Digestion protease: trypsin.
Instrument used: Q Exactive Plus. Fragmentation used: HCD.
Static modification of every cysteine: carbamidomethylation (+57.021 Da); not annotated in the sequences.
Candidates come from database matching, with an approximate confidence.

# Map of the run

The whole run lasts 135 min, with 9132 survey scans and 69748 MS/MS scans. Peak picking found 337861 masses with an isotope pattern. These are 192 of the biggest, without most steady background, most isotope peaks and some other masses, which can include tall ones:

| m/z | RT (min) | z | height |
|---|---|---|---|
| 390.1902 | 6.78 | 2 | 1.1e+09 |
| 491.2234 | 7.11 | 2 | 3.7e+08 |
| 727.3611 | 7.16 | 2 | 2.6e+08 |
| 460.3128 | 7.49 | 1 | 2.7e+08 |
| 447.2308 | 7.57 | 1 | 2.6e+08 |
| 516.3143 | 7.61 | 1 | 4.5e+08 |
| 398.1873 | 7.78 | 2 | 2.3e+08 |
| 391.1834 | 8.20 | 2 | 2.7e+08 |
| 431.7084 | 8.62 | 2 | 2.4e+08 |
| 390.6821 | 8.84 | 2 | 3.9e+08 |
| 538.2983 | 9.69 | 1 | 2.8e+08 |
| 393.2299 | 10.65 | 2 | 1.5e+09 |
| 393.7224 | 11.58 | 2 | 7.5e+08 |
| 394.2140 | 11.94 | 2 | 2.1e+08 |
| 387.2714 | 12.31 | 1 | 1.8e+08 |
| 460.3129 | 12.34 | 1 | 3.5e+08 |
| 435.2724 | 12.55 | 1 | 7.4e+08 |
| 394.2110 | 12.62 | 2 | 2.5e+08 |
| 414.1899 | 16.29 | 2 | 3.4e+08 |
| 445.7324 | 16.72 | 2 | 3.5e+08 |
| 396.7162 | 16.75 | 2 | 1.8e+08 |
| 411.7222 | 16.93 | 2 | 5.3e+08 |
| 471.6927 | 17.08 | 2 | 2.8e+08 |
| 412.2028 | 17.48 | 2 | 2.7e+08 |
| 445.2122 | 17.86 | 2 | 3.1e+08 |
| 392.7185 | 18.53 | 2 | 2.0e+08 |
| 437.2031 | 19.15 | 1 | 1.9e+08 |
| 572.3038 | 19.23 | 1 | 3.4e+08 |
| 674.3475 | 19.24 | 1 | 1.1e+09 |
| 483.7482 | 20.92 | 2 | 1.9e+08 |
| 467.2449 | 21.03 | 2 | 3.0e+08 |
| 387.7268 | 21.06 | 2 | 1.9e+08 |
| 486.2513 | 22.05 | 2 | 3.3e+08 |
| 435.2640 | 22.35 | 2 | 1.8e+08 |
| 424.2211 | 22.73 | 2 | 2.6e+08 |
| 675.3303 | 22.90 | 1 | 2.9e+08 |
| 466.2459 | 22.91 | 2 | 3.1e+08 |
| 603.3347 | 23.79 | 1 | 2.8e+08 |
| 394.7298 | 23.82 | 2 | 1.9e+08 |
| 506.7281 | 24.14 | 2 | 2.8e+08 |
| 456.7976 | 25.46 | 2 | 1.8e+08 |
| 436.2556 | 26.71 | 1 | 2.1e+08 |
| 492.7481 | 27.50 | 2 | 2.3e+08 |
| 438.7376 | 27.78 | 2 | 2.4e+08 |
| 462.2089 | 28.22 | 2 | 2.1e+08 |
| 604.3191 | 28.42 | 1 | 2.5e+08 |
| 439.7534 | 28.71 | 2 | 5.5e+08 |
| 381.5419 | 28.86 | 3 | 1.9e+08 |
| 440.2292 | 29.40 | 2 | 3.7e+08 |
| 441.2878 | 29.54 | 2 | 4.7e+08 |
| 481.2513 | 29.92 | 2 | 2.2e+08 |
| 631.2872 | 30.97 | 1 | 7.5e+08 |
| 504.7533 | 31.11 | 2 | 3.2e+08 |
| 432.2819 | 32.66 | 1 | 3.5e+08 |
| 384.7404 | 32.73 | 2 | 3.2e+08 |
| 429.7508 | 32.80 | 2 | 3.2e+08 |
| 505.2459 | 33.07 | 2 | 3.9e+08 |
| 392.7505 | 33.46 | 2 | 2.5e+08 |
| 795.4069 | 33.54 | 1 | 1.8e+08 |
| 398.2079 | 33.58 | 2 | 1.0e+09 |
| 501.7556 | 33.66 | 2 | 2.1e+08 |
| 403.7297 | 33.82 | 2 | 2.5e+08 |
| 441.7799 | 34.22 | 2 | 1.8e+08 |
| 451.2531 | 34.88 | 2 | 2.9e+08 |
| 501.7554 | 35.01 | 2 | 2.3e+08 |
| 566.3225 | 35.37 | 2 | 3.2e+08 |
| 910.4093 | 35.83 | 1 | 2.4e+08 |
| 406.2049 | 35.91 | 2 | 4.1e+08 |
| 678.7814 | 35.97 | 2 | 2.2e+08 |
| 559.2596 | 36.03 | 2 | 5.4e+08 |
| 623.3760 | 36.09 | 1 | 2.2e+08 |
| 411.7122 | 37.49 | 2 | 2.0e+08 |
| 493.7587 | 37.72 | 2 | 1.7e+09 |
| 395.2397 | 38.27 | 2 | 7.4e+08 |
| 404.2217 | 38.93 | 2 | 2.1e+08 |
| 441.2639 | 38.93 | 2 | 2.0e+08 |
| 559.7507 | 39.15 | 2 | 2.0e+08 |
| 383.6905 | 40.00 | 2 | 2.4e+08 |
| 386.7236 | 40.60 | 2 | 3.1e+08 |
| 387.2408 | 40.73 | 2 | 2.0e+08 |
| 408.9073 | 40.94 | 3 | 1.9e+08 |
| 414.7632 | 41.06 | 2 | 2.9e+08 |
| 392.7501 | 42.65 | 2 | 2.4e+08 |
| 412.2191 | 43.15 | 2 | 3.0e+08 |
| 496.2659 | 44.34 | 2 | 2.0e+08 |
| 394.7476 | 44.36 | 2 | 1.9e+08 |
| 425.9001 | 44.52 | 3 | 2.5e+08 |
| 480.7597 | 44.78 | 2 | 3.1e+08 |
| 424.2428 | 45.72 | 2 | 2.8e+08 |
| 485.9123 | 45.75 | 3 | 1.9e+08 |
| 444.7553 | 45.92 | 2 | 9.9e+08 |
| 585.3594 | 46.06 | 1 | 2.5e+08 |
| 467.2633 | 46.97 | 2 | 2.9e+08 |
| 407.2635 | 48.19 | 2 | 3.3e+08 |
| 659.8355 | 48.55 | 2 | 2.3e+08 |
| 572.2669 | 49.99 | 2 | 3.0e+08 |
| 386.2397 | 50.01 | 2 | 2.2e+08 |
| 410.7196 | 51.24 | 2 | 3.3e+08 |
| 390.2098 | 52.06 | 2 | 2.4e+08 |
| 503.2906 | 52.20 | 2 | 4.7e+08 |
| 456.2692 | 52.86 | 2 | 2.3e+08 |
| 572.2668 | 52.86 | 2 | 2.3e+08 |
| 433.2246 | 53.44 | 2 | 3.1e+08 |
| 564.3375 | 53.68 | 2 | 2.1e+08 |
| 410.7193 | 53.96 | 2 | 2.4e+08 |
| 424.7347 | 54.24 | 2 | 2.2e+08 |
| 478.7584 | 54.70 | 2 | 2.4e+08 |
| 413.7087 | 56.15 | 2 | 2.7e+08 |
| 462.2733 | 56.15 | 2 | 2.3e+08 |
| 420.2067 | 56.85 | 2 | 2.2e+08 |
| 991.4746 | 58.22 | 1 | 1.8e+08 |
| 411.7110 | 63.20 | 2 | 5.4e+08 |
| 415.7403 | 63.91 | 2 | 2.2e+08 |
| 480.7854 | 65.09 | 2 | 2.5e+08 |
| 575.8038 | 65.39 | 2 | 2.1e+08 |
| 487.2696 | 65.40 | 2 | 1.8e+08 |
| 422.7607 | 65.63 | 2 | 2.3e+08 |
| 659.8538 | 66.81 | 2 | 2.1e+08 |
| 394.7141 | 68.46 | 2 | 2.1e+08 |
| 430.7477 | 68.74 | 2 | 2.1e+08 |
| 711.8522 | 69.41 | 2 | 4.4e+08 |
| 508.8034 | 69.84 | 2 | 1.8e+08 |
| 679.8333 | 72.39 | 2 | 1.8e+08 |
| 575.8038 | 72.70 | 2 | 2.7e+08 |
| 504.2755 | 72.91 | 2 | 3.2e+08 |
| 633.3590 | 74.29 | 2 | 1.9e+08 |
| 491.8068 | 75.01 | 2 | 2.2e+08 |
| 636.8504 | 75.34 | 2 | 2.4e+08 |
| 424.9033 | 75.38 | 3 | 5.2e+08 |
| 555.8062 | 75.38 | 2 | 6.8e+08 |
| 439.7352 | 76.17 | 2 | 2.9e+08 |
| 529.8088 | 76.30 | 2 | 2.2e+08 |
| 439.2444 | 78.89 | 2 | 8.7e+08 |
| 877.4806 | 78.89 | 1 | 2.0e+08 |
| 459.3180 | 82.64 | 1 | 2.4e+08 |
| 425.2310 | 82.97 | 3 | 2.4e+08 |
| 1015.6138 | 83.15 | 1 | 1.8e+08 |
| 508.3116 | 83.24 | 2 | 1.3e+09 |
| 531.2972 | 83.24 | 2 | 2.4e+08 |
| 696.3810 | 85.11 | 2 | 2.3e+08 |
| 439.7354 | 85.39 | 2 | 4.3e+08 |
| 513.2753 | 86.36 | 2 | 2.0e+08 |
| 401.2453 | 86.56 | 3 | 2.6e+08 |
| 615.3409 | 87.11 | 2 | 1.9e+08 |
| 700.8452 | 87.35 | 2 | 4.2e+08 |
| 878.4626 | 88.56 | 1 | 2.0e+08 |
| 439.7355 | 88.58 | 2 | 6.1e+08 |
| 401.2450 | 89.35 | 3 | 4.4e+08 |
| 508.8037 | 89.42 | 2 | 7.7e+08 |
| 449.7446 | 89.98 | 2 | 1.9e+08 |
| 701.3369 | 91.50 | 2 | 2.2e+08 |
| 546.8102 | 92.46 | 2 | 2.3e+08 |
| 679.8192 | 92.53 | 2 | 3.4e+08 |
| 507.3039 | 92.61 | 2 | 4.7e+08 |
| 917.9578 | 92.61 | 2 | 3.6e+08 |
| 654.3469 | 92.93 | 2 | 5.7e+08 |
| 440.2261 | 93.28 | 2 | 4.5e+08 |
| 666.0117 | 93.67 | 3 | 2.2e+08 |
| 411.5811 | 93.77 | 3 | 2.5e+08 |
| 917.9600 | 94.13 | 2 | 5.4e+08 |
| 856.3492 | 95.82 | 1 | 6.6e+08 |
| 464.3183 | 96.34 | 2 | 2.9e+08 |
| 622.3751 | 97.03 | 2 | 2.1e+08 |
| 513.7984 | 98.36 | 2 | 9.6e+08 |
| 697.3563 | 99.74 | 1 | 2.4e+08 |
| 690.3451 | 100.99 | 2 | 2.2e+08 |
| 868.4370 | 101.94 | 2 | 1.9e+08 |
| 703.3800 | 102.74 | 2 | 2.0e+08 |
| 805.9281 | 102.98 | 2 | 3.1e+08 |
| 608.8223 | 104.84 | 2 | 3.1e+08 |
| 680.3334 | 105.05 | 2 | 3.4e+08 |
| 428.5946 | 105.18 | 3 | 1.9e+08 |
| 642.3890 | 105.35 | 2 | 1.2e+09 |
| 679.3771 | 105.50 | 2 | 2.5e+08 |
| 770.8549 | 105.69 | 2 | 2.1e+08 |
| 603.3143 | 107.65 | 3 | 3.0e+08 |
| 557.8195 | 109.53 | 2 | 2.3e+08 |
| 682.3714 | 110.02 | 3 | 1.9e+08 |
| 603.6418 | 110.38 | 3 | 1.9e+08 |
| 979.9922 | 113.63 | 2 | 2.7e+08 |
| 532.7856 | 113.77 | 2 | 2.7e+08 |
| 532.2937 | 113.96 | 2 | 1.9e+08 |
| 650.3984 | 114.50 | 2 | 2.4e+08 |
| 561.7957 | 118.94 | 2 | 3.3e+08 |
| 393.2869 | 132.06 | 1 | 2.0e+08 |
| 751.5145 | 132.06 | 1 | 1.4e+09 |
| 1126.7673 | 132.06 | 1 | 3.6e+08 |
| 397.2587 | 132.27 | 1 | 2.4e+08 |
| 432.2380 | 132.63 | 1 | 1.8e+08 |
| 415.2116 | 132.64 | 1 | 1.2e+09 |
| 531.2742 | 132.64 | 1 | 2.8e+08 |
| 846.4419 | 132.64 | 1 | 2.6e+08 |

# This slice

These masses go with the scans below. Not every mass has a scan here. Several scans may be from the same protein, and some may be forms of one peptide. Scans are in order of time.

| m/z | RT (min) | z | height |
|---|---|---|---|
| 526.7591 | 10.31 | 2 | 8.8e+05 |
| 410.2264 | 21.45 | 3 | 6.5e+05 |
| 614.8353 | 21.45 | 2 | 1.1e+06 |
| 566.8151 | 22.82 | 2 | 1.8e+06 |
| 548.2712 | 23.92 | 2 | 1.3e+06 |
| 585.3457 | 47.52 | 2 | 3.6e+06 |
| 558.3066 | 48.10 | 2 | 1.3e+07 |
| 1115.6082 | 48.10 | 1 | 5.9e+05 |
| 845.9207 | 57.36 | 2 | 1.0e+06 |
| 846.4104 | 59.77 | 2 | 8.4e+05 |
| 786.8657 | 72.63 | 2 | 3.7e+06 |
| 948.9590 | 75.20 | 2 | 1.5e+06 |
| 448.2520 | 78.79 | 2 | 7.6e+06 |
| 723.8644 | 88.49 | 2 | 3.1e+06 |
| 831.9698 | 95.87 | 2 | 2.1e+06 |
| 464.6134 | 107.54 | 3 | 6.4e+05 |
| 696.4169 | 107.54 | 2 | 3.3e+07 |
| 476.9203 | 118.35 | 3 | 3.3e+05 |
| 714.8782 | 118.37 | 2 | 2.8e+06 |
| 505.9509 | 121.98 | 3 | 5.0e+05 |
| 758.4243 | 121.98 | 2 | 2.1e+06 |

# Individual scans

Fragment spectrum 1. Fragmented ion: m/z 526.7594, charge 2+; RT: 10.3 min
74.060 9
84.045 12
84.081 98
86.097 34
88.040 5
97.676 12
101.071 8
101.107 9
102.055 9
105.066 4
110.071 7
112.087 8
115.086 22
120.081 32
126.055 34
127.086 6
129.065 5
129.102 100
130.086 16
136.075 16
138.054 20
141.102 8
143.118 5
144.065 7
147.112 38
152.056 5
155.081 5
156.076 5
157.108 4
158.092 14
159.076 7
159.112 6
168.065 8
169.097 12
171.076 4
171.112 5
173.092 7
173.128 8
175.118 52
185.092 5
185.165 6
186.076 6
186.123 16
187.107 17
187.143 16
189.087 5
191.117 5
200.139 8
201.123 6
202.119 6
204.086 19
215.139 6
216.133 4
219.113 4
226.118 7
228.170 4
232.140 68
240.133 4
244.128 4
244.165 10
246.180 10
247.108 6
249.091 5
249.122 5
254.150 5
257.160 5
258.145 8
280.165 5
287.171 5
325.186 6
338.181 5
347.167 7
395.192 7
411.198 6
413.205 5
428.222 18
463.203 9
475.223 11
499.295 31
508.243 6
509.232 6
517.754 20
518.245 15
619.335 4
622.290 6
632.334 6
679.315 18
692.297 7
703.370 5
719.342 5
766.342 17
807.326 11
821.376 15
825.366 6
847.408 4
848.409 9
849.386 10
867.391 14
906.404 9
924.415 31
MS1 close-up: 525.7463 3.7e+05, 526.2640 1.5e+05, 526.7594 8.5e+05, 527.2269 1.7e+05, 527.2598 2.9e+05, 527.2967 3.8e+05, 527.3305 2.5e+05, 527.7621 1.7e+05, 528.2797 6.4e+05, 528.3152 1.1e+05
Matched peaks:
- 74.060: imm T
- 84.081: imm K-NH3
- 101.107: a1
- 112.087: imm R-NH3
- 120.081: imm F
- 157.108: y1-H2O
- 158.092: y1-NH3
- 169.097: b2-NH3
- 175.118: y1
- 186.123: b2
- 232.140: y2
- 287.171: b3
- 347.167: y3
- 475.223: y5
- 517.754: precursor-H2O²⁺
- 518.245: precursor-NH3²⁺
- 622.290: y6
- 679.315: y7
- 766.342: y8
- 821.376: b9
- 849.386: y9-H2O
- 867.391: y9
- 906.404: y10-H2O
- 924.415: y10
Best candidate: KGTSGFGAN[Deamidated]GR [0.99]

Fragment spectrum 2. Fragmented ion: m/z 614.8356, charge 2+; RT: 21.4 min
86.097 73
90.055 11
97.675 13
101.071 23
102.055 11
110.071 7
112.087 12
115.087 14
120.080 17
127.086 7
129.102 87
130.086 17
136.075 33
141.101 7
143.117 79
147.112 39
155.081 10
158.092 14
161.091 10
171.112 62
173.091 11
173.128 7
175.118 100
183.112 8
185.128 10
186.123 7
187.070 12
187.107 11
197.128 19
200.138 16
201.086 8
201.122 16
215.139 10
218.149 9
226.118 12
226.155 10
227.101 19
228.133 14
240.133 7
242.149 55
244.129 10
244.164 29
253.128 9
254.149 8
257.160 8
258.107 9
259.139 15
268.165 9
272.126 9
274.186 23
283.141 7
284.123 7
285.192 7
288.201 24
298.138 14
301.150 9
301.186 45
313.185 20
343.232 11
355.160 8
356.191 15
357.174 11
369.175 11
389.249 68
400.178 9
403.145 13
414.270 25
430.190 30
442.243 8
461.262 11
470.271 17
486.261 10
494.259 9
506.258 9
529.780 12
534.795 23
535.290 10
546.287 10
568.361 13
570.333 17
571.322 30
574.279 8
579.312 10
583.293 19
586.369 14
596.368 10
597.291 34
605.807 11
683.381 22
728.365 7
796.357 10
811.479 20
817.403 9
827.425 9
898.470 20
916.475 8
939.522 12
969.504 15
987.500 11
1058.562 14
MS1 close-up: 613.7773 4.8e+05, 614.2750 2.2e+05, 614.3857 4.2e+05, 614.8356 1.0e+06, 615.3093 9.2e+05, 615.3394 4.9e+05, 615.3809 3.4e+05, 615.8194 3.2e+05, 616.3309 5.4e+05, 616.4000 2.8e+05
Matched peaks:
- 86.097: imm L/I
- 90.055: y1
- 101.071: imm Q
- 102.055: imm E
- 112.087: imm R-NH3
- 143.117: a2
- 161.091: y2
- 171.112: b2
- 242.149: b3
- 272.126: y3-H2O
- 285.192: a4
- 313.185: b4
- 400.178: y4-H2O
- 461.262: b9-H2O²⁺
- 470.271: b9²⁺
- 494.259: y9²⁺
- 529.780: y10²⁺
- 534.795: b10²⁺
- 546.287: y5
- 568.361: b6
- 683.381: b7
- 811.479: b8
- 817.403: y7
- 898.470: y8-H2O
- 916.475: y8
- 939.522: b9
- 969.504: y9-H2O
- 1058.562: y10
Best candidate: GLAAVRDKQEAA [0.99]

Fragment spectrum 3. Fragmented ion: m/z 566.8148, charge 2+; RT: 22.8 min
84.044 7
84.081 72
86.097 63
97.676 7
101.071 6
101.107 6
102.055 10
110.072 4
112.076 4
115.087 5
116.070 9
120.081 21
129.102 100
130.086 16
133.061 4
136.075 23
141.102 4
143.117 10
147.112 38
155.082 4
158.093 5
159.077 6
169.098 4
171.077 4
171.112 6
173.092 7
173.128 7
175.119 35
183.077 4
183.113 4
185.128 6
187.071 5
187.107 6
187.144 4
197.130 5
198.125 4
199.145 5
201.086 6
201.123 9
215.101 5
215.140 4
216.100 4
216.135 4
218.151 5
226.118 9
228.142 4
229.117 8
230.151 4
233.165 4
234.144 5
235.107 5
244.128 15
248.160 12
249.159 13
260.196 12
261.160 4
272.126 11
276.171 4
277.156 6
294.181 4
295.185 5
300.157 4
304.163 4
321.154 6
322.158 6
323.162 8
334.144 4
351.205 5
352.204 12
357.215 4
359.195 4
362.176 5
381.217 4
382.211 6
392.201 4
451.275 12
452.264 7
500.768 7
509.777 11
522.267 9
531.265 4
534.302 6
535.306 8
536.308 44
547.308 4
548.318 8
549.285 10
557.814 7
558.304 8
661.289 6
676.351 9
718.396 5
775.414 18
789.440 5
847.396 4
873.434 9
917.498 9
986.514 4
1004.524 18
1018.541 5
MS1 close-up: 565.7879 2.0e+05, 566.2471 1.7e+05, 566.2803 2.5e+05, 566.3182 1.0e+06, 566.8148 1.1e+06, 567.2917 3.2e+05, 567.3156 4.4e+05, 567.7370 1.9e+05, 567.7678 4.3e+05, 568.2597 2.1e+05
Matched peaks:
- 84.044: imm E-H2O
- 84.081: imm K-NH3
- 86.097: imm L/I
- 101.107: a1
- 102.055: imm E
- 129.102: y1-H2O
- 130.086: y1-NH3
- 147.112: y1
- 198.125: b2-H2O
- 216.135: b2
- 226.118: internal-AAT-H2O
- 244.128: internal-AAT
- 260.196: y2
- 323.162: b7²⁺
- 557.814: precursor-H2O²⁺
- 558.304: precursor-NH3²⁺
- 718.396: y6
- 789.440: y7
- 873.434: b9
- 917.498: y9
- 986.514: b10
- 1004.524: y10
Best candidate: KSGAATEVELK [0.99]

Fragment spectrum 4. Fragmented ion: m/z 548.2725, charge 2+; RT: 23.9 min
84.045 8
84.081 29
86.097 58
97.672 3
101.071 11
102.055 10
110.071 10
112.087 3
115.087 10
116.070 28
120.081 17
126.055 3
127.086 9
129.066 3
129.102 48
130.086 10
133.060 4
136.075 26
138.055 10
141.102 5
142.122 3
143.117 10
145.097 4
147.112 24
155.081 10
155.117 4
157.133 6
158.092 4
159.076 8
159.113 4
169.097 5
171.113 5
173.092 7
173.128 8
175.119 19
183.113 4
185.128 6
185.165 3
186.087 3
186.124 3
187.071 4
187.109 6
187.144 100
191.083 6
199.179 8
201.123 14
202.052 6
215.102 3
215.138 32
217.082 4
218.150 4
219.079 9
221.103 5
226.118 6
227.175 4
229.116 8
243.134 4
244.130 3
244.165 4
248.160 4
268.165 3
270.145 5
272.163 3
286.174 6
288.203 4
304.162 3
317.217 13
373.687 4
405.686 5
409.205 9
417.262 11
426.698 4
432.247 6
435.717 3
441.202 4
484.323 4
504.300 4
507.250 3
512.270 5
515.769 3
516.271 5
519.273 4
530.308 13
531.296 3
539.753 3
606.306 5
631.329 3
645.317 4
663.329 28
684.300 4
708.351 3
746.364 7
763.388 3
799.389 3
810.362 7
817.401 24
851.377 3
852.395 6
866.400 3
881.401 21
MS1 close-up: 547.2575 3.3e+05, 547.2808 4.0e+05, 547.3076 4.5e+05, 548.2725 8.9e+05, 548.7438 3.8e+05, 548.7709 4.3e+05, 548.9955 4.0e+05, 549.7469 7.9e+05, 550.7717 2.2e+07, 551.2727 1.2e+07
Matched peaks:
- 84.081: imm K-NH3
- 86.097: imm L/I
- 129.102: y1-H2O
- 130.086: y1-NH3
- 147.112: y1
- 187.144: a2
- 215.138: b2
- 268.165: b3-H2O
- 286.174: b3
- 317.217: y3
- 373.687: y8-CH4SO²⁺
- 405.686: y8²⁺
- 409.205: y9-CH4SO²⁺
- 432.247: y4
- 441.202: y9²⁺
- 516.271: precursor-CH4SO²⁺
- 519.273: y5
- 539.753: precursor-NH3²⁺
- 606.306: y6
- 645.317: y7-H2O
- 663.329: y7
- 746.364: y8-CH4SO
- 810.362: y8
- 817.401: y9-CH4SO
- 881.401: y9
Best candidate: TIAM[Oxidation]GSSDGLK [0.99]

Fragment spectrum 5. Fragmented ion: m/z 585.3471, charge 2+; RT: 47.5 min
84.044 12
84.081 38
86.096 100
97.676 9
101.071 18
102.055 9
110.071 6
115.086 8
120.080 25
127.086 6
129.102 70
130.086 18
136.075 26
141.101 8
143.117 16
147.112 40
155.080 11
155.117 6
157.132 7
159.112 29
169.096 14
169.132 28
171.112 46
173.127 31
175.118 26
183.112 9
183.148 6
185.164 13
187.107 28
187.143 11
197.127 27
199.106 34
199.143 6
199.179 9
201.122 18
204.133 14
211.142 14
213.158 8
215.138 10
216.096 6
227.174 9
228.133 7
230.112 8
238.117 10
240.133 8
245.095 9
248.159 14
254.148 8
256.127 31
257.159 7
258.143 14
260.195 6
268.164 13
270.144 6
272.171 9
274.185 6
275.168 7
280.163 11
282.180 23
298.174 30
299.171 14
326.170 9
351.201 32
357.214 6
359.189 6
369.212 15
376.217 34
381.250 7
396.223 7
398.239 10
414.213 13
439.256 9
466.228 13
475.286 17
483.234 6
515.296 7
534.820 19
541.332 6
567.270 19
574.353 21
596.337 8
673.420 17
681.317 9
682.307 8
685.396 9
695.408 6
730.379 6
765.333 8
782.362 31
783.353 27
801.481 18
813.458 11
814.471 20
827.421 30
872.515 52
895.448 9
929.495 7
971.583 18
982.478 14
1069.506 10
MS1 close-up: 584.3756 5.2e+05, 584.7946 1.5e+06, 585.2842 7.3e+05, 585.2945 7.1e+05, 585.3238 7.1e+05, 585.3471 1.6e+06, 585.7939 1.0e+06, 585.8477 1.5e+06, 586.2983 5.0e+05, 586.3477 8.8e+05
Matched peaks:
- 84.044: imm Q-NH3
- 84.081: imm K-NH3
- 101.071: imm Q
- 129.102: y1-H2O
- 130.086: y1-NH3
- 147.112: y1
- 171.112: a2
- 199.106: b2
- 257.159: y2-H2O
- 258.143: y2-NH3
- 268.164: internal-PVA
- 275.168: y2
- 280.163: b3-H2O
- 298.174: b3
- 299.171: internal-VAQ
- 351.201: b4-H2O
- 359.189: y3-NH3
- 369.212: b4
- 376.217: y3
- 396.223: internal-PVAQ
- 398.239: internal-VAQV
- 475.286: y4
- 534.820: y10²⁺
- 574.353: y5
- 596.337: b6
- 673.420: y6
- 695.408: b7
- 801.481: y7
- 872.515: y8
- 971.583: y9
Best candidate: TPVAQVVVTQK [0.99]

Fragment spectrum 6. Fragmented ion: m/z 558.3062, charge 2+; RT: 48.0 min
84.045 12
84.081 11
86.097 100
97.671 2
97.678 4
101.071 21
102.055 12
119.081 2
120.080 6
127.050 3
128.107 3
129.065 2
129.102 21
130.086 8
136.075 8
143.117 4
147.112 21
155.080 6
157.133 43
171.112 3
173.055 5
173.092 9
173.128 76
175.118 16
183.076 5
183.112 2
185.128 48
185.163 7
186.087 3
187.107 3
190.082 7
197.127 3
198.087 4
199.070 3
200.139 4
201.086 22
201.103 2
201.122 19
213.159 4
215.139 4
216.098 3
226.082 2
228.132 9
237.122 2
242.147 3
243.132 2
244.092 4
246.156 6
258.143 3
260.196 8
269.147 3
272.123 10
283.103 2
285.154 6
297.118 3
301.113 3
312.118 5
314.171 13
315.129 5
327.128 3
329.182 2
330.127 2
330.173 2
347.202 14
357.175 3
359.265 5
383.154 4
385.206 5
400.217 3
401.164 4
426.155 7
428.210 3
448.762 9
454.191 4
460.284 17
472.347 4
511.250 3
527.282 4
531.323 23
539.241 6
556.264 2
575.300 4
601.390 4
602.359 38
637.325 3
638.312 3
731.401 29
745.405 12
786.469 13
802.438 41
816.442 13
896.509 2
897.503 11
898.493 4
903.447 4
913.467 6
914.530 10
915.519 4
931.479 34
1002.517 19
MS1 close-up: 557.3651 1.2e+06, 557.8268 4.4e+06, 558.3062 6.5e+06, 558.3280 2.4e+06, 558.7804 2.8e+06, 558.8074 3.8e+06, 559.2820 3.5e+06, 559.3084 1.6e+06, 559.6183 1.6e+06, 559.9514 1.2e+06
Matched peaks:
- 84.045: imm E-H2O
- 86.097: imm L/I
- 102.055: imm E
- 155.080: internal-TA-H2O
- 157.133: a2
- 173.092: internal-TA
- 175.118: y1
- 183.076: internal-AE-H2O
- 185.128: b2
- 197.127: internal-LT-H2O
- 201.086: internal-AE
- 215.139: internal-LT
- 246.156: y2
- 272.123: internal-AEA
- 312.118: internal-EAE-H2O
- 314.171: b3
- 330.127: internal-EAE
- 330.173: y3-NH3
- 347.202: y3
- 385.206: b4
- 401.164: internal-AEAE
- 460.284: y4
- 531.323: y5
- 602.359: y6
- 638.312: b7-H2O
- 731.401: y7
- 802.438: y8
- 913.467: y9-H2O
- 931.479: y9
- 1002.517: y10
Best candidate: IAEAEAALTAR [0.99]

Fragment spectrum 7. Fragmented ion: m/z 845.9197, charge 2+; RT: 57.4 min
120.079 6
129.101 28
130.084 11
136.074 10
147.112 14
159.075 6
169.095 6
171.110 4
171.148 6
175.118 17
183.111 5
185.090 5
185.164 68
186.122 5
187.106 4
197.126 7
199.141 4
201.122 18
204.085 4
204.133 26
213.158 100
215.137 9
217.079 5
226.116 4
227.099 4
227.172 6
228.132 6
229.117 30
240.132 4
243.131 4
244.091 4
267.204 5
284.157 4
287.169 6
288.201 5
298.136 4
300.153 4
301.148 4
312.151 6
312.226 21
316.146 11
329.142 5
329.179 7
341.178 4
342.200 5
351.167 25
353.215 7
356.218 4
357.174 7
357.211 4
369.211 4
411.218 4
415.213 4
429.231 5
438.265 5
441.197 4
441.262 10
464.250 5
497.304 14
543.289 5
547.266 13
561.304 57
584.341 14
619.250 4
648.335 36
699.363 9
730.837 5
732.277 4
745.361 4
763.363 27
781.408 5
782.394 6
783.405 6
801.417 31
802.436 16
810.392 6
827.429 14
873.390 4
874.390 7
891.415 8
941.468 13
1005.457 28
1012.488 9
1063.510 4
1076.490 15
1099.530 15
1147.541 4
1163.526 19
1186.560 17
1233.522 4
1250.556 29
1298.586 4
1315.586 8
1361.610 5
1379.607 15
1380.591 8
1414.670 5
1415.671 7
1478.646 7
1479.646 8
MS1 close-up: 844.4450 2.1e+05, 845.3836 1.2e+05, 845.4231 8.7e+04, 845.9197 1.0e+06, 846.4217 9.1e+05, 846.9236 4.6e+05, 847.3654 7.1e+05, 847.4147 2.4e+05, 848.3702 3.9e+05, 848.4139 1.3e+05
Matched peaks:
- 129.101: y1-H2O
- 130.084: y1-NH3
- 147.112: y1
- 159.075: internal-SA
- 171.148: internal-VV-CO
- 185.090: internal-SP
- 185.164: a2
- 186.122: y2-H2O
- 187.106: y2-NH3
- 199.141: internal-VV
- 201.122: internal-VE-CO
- 204.133: y2
- 213.158: b2
- 217.079: internal-ES
- 229.117: internal-VE
- 244.091: internal-QD
- 287.169: y3-CH4SO
- 298.136: internal-VES-H2O
- 312.226: b3
- 316.146: internal-VES
- 351.167: y3
- 415.213: internal-VVES
- 441.262: b4
- 464.250: y4
- 497.304: y5-CH4SO
- 561.304: y5
- 648.335: y6
- 699.363: y7-CH4SO
- 730.837: y14-H2O²⁺
- 745.361: y7-H2O
- 763.363: y7
- 782.394: b8-H2O
- 874.390: y8-NH3
- 891.415: y8
- 941.468: y9-CH4SO
- 1005.457: y9
- 1076.490: y10
- 1099.530: y11-CH4SO
- 1163.526: y11
- 1186.560: y12-CH4SO
- 1233.522: y12-NH3
- 1250.556: y12
- 1361.610: y13-H2O
- 1379.607: y13
- 1414.670: y14-CH4SO
- 1415.671: y14-CH4SO iso1
- 1478.646: y14
- 1479.646: y14 iso1
Best candidate: LVVESSANQDSPLM[Oxidation]GK [0.99]

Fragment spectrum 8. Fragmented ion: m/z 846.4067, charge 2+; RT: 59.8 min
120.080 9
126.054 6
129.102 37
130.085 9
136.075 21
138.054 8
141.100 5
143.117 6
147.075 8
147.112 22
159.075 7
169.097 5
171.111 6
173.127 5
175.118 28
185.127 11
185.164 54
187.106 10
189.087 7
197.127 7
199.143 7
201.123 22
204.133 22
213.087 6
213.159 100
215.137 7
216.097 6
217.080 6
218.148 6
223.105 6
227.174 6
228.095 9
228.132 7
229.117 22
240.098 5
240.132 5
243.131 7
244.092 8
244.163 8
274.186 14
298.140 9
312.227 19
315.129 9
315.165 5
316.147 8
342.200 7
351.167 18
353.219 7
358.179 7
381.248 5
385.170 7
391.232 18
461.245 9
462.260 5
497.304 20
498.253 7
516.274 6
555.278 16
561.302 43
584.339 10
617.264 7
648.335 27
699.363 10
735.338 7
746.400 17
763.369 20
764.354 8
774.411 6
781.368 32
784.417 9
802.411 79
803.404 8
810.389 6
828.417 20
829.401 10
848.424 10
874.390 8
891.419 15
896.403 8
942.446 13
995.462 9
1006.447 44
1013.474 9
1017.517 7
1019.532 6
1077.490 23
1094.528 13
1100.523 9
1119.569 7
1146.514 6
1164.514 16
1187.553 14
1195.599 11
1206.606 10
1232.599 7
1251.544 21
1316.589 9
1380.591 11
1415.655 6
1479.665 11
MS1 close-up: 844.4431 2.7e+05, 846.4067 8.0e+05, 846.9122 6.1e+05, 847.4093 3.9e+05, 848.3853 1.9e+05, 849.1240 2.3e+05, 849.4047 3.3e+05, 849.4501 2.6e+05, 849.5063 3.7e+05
Relative to scan 7, this peptide measures about 0.97 Da heavier. Recurring here: that scan's b3, y1, y2, y3, y5, y6, y7 and y8. Moved by the same mass: that scan's y9 to 1006.447, y11 to 1164.514, y12 to 1251.544, y13 to 1380.591.
Matched peaks:
- 129.102: y1-H2O
- 130.085: y1-NH3
- 147.112: y1
- 185.164: a2
- 187.106: y2-NH3
- 204.133: y2
- 213.159: b2
- 298.140: internal-VES-H2O
- 312.227: b3
- 315.129: internal-AN[Deamidated]Q
- 316.147: internal-VES
- 351.167: y3
- 358.179: internal-PLM[Oxidation]
- 497.304: y5-CH4SO
- 561.302: y5
- 584.339: y6-CH4SO
- 648.335: y6
- 699.363: y7-CH4SO
- 763.369: y7
- 874.390: y8-NH3
- 891.419: y8
- 942.446: y9-CH4SO
- 1006.447: y9
- 1077.490: y10
- 1100.523: y11-CH4SO
- 1146.514: y11-H2O
- 1164.514: y11
- 1187.553: y12-CH4SO
- 1251.544: y12
- 1316.589: y13-CH4SO
- 1380.591: y13
- 1415.655: y14-CH4SO
- 1479.665: y14
Best candidate: LVVESSAN[Deamidated]QDSPLM[Oxidation]GK [0.90]

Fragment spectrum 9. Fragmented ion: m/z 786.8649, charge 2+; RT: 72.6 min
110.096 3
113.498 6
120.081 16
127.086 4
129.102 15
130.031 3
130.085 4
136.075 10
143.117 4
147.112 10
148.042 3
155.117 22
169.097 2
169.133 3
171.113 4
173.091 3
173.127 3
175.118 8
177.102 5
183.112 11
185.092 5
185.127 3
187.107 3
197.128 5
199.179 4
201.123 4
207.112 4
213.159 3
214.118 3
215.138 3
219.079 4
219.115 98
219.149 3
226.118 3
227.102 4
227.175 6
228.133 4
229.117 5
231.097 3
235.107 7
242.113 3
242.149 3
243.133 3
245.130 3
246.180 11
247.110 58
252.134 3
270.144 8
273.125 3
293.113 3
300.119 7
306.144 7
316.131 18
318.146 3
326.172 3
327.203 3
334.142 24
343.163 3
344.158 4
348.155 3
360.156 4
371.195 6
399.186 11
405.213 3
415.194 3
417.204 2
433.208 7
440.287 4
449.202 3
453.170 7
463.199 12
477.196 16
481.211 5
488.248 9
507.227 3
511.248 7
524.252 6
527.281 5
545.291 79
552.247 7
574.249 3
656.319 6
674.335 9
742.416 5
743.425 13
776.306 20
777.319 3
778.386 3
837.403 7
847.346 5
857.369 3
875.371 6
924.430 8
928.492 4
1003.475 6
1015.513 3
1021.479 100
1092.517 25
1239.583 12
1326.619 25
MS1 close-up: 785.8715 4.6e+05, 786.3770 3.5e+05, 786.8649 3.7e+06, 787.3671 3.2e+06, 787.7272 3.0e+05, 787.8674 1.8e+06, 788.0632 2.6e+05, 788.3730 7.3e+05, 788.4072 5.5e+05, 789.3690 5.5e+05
Matched peaks:
- 120.081: imm F
- 129.102: y1-H2O
- 130.085: y1-NH3
- 136.075: imm Y
- 147.112: y1
- 169.097: internal-AP
- 183.112: b2-CH4SO
- 185.092: internal-PS
- 187.107: internal-VS
- 207.112: internal-SF-CO
- 219.115: a2
- 227.102: internal-EP
- 235.107: internal-SF
- 246.180: y2
- 247.110: b2
- 270.144: b3-CH4SO
- 293.113: internal-YE
- 300.119: internal-PSD
- 306.144: a3
- 316.131: b3-H2O
- 334.142: b3
- 348.155: internal-PSY
- 399.186: internal-PSDV
- 405.213: internal-VSFA
- 463.199: b4-H2O
- 477.196: internal-PSYE
- 481.211: b4
- 488.248: b5-CH4SO
- 511.248: y9²⁺
- 524.252: a5
- 527.281: y5-H2O
- 545.291: y5
- 552.247: b5
- 574.249: internal-PSYEP
- 656.319: y6-H2O
- 674.335: y6
- 837.403: y7
- 924.430: y8
- 1003.475: y9-H2O
- 1021.479: y9
- 1092.517: y10
- 1239.583: y11
- 1326.619: y12
Best candidate: M[Oxidation]VSFAPSYEPSDVK [0.99]

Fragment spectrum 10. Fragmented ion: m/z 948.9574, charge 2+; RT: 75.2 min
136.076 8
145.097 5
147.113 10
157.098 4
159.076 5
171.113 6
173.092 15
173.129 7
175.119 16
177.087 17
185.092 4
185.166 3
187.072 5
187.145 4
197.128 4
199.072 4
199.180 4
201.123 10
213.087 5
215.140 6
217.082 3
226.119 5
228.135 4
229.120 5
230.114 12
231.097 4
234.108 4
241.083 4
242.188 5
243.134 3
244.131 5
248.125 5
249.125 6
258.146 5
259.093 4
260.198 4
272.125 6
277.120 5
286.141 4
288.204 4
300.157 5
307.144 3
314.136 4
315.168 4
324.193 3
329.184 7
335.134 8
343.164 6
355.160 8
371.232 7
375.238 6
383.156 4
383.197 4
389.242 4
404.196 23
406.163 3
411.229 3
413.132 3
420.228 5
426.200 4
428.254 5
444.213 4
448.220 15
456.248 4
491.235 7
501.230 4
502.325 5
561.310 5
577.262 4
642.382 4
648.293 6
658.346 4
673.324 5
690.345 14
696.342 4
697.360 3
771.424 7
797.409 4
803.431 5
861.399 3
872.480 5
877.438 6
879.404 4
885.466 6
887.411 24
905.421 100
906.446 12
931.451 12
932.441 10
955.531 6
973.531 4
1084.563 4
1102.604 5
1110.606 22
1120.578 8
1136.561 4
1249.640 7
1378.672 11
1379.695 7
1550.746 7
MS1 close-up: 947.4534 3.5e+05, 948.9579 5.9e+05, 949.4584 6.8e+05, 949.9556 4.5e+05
Matched peaks:
- 159.076: y2-H2O
- 177.087: y2
- 230.114: y3-H2O
- 242.188: b2
- 248.125: y3
- 329.184: y4-H2O
- 371.232: b3
- 411.229: b4-NH3
- 428.254: b4
- 501.230: y6-H2O
- 642.382: b6
- 648.293: y7
- 771.424: b7
- 872.480: b8
- 955.531: b9-H2O
- 973.531: b9
- 1102.604: b10-H2O
- 1120.578: b10
- 1249.640: b11
- 1378.672: b12
- 1550.746: b14
Best candidate: IKEGLTETTFEEDGVATG [0.99]

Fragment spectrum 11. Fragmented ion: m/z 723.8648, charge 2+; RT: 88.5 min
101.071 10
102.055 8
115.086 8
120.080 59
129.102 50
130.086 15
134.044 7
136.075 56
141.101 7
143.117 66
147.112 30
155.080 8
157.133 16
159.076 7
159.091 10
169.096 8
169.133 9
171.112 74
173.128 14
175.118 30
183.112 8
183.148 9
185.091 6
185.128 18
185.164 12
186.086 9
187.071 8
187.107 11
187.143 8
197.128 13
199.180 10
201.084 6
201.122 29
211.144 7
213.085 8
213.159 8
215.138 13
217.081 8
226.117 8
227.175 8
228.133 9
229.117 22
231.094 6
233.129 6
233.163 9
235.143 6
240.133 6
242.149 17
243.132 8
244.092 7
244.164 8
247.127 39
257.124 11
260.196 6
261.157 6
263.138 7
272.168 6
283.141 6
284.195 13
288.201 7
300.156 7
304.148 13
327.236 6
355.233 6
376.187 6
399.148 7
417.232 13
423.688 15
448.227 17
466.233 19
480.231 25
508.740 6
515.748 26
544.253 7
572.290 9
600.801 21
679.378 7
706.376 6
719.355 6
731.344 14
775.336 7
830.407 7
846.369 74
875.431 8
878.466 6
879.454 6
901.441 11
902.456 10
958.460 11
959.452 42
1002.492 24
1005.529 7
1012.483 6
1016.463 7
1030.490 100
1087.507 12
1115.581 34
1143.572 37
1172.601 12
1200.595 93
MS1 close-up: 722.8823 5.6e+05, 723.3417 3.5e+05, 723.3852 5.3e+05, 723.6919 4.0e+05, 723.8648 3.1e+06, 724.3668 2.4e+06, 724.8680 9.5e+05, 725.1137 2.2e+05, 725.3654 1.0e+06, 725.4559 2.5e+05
Matched peaks:
- 101.071: a2
- 102.055: imm E
- 134.044: y1
- 136.075: imm Y
- 229.117: y2-H2O
- 242.149: internal-ALG
- 247.127: y2
- 284.195: internal-LGL
- 300.156: internal-DIA
- 304.148: y3
- 355.233: internal-IALG
- 399.148: internal-PGED
- 417.232: y4
- 423.688: b8²⁺
- 448.227: b4
- 480.231: b9²⁺
- 515.748: b10²⁺
- 572.290: b11²⁺
- 600.801: b12²⁺
- 731.344: b7
- 846.369: b8
- 959.452: b9
- 1002.492: a10
- 1012.483: b10-H2O
- 1030.490: b10
- 1115.581: a11
- 1143.572: b11
- 1172.601: a12
- 1200.595: b12
Best candidate: AGYRPGEDIALGLD [0.99]

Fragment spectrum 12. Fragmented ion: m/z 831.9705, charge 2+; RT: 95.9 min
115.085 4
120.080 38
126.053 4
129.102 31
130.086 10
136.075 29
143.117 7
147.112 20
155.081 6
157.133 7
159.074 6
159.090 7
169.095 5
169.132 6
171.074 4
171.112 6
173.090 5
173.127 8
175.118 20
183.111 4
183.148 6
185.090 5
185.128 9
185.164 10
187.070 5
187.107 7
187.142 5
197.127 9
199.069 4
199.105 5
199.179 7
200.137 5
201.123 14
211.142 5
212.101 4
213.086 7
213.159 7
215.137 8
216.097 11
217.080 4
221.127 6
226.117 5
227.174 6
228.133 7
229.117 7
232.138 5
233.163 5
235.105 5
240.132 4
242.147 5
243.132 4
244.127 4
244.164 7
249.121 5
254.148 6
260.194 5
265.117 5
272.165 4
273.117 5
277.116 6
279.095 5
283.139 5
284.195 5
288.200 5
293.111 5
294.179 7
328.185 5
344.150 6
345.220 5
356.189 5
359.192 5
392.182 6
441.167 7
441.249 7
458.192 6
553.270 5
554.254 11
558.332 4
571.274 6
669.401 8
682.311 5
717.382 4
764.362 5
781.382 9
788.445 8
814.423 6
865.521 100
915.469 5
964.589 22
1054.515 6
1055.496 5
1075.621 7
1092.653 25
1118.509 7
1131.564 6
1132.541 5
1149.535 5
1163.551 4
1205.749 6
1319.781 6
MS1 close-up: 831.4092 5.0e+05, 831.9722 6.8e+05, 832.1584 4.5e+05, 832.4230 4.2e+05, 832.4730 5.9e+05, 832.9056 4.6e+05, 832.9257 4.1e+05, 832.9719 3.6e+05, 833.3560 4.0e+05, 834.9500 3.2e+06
Matched peaks:
- 175.118: y1
- 199.069: b2-NH3
- 216.097: b2
- 226.117: internal-GPA
- 232.138: y2
- 254.148: internal-PVG
- 273.117: b3
- 284.195: internal-AVL
- 344.150: b4
- 345.220: y3
- 356.189: internal-NIQ
- 441.167: b5-NH3
- 458.192: b5
- 553.270: b6-H2O
- 554.254: b6-NH3
- 571.274: b6
- 669.401: y7
- 682.311: b7-NH3
- 781.382: b8-NH3
- 865.521: y9
- 964.589: y10
- 1075.621: y11-NH3
- 1092.653: y11
- 1131.564: b12-NH3
- 1205.749: y12
- 1319.781: y13
Best candidate: NTGANIQVPVGPAVLGR [0.99]

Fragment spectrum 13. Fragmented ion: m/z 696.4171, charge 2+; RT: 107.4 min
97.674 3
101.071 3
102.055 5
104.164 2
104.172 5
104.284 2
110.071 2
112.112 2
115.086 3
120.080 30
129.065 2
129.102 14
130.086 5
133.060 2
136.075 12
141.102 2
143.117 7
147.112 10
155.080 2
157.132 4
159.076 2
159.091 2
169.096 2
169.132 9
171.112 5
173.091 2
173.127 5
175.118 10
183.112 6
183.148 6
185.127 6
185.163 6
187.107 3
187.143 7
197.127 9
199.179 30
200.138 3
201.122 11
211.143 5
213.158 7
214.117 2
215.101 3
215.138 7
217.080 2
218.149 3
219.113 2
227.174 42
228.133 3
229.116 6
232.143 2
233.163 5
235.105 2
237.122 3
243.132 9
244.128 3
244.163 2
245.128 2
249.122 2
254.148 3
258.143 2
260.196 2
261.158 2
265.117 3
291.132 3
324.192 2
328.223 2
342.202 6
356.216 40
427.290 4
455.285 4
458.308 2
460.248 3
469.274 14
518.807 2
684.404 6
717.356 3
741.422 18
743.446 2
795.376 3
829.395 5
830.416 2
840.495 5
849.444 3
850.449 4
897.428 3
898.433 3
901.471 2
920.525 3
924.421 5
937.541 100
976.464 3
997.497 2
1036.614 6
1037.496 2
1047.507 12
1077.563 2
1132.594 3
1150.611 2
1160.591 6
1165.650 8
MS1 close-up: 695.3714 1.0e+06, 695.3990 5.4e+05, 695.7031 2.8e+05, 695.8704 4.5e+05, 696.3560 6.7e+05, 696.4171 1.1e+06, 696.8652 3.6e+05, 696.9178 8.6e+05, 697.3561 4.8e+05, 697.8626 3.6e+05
Matched peaks:
- 102.055: imm E
- 143.117: internal-IG-CO
- 155.080: internal-GP
- 169.132: internal-VP-CO
- 171.112: internal-IG
- 175.118: y1
- 197.127: internal-VP
- 199.179: a2
- 201.122: internal-EV-CO
- 215.138: internal-LE-CO
- 227.174: b2
- 229.116: internal-EV
- 232.143: y2
- 243.132: internal-LE
- 254.148: internal-PVG
- 324.192: internal-LEV-H2O
- 328.223: a3
- 342.202: internal-LEV
- 356.216: b3
- 427.290: a4
- 455.285: b4
- 458.308: y4
- 469.274: y9²⁺
- 518.807: y10²⁺
- 684.404: y6
- 741.422: y7
- 840.495: y8
- 920.525: y9-NH3
- 937.541: y9
- 1036.614: y10
- 1165.650: y11
Best candidate: ILEVPVGPELIGR [0.99]

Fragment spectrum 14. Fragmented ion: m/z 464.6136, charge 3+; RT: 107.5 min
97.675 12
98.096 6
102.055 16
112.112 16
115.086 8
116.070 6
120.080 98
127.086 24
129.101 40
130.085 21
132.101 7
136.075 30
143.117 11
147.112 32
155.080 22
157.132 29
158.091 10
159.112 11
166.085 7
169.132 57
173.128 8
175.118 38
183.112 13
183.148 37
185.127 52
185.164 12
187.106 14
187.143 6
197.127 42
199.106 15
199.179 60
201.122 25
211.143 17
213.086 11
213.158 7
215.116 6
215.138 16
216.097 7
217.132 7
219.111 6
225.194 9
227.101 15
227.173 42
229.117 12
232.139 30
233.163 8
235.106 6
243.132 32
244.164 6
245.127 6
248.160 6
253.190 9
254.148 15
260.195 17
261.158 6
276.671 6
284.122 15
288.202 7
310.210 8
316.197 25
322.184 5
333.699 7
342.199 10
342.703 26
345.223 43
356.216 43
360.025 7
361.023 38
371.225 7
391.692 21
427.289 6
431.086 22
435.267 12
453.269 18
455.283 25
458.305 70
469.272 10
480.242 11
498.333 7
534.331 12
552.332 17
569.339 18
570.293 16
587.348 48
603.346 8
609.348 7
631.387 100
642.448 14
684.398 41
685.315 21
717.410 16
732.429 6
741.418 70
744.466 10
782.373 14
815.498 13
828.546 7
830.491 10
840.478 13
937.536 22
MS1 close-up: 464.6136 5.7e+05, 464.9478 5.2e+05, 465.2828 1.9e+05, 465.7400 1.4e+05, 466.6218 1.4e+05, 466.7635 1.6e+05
The same neutral mass as scan 13, in a different charge state and at about the same time. Recurring here: that scan's y1, y2, y4, y6, y7, y8, y9 and y9²⁺.
Matched peaks:
- 102.055: imm E
- 158.091: y1-NH3
- 175.118: y1
- 199.179: a2
- 215.116: y2-NH3
- 227.173: b2
- 232.139: y2
- 254.148: internal-PVG
- 284.122: internal-GPE
- 333.699: y6-H2O²⁺
- 342.199: internal-LEV
- 342.703: y6²⁺
- 345.223: y3
- 356.216: b3
- 427.289: a4
- 453.269: internal-PELI
- 455.283: b4
- 458.305: y4
- 469.272: y9²⁺
- 480.242: internal-PVGPE
- 534.331: b5-H2O
- 552.332: b5
- 569.339: y5-H2O
- 587.348: y5
- 684.398: y6
- 741.418: y7
- 840.478: y8
- 937.536: y9
Best candidate: ILEVPVGPELIGR [0.99]

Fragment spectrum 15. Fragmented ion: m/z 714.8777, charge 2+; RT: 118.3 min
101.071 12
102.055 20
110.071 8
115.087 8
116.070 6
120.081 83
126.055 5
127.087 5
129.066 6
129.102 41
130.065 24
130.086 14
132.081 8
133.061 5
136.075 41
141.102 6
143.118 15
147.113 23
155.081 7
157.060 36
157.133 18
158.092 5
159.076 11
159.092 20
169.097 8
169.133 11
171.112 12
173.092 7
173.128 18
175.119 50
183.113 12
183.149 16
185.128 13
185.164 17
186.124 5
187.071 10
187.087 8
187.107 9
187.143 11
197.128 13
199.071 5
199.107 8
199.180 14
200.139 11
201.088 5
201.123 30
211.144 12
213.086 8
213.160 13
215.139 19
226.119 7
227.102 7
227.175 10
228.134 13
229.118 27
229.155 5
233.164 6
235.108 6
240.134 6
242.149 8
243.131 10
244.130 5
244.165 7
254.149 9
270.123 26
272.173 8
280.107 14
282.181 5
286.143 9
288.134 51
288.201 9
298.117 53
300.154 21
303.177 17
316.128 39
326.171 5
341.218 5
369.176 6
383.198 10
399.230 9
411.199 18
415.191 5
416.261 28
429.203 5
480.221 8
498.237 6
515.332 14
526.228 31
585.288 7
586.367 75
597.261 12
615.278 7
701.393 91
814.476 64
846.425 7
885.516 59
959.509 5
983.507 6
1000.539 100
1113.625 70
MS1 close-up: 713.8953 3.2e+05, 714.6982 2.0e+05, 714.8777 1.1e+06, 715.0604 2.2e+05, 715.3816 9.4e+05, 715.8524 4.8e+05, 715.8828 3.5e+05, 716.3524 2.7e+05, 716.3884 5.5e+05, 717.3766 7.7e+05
Matched peaks:
- 101.071: imm Q
- 102.055: a1
- 143.118: internal-AV-CO
- 157.133: internal-AL-CO
- 158.092: y1-NH3
- 159.076: internal-DA-CO
- 159.092: imm W
- 171.112: internal-AV
- 175.119: y1
- 185.128: internal-AL
- 185.164: internal-VI-CO
- 187.071: internal-DA
- 201.123: internal-LD-CO
- 213.160: internal-VI
- 229.118: internal-LD
- 242.149: internal-IQ
- 288.134: a2
- 298.117: b2-H2O
- 300.154: internal-LDA
- 303.177: y2
- 316.128: b2
- 341.218: internal-VIQ
- 399.230: y3-NH3
- 411.199: b3-H2O
- 416.261: y3
- 515.332: y4
- 526.228: b4-H2O
- 586.367: y5
- 597.261: b5-H2O
- 615.278: b5
- 701.393: y6
- 814.476: y7
- 885.516: y8
- 983.507: y9-NH3
- 1000.539: y9
- 1113.625: y10
Best candidate: EWLDALDAVIQR [0.99]

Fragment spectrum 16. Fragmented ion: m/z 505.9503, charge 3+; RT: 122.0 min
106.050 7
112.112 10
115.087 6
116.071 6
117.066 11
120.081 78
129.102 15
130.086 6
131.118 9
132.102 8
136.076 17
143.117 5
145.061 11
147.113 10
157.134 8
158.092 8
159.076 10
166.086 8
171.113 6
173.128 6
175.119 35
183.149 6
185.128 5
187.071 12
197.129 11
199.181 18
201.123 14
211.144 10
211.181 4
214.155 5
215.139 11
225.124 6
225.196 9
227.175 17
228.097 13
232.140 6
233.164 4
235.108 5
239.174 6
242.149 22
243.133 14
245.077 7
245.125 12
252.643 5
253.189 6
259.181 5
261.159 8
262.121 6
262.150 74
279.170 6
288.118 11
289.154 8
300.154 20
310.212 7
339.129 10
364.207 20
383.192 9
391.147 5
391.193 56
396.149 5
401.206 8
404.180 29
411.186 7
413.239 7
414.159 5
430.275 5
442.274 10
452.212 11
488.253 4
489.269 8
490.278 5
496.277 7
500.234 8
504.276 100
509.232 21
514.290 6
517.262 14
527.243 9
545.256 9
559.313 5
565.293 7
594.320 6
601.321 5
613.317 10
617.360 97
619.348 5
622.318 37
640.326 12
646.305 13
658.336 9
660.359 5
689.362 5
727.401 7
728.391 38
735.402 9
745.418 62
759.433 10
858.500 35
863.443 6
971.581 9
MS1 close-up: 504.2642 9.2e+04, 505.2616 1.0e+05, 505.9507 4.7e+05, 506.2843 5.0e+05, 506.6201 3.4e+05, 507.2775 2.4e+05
Matched peaks:
- 117.066: a2
- 145.061: b2
- 158.092: y1-NH3
- 159.076: internal-TG
- 175.119: y1
- 187.071: internal-GE
- 199.181: internal-LL-CO
- 214.155: internal-LQ-CO
- 215.139: internal-EL-CO
- 225.124: internal-EL-H2O
- 227.175: internal-LL
- 228.097: b3-H2O
- 242.149: internal-LQ
- 243.133: internal-EL
- 245.125: y2-NH3
- 252.643: y4²⁺
- 262.150: y2
- 288.118: internal-TGE
- 300.154: internal-GEL
- 364.207: y6-H2O²⁺
- 391.193: y3
- 413.239: internal-GELL
- 414.159: b5-H2O
- 504.276: y4
- 517.262: a6
- 527.243: b6-H2O
- 545.256: b6
- 617.360: y5
- 640.326: b7-H2O
- 658.336: b7
- 727.401: y6-H2O
- 728.391: y6-NH3
- 745.418: y6
- 858.500: y7
- 971.581: y8
Best candidate: GSTGELLLQLLESR [0.99]

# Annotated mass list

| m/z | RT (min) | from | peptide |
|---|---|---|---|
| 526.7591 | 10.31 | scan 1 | KGTSGFGAN[Deamidated]GR |
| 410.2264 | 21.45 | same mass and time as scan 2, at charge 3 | GLAAVRDKQEAA |
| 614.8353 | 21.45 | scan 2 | GLAAVRDKQEAA |
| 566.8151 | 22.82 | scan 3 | KSGAATEVELK |
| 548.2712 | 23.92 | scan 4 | TIAM[Oxidation]GSSDGLK |
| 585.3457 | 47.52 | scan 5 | TPVAQVVVTQK |
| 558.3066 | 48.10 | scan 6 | IAEAEAALTAR |
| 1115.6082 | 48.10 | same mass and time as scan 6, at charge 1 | IAEAEAALTAR |
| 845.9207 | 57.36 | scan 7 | LVVESSANQDSPLM[Oxidation]GK |
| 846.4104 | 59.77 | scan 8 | LVVESSAN[Deamidated]QDSPLM[Oxidation]GK |
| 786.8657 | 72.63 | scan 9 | M[Oxidation]VSFAPSYEPSDVK |
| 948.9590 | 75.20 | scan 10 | IKEGLTETTFEEDGVATG |
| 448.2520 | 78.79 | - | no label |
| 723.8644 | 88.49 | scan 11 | AGYRPGEDIALGLD |
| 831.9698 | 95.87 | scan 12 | NTGANIQVPVGPAVLGR |
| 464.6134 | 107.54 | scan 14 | ILEVPVGPELIGR |
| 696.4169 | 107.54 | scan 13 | ILEVPVGPELIGR |
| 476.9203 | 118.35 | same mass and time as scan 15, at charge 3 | EWLDALDAVIQR |
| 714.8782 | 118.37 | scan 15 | EWLDALDAVIQR |
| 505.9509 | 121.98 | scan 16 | GSTGELLLQLLESR |
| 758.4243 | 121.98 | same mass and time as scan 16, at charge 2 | GSTGELLLQLLESR |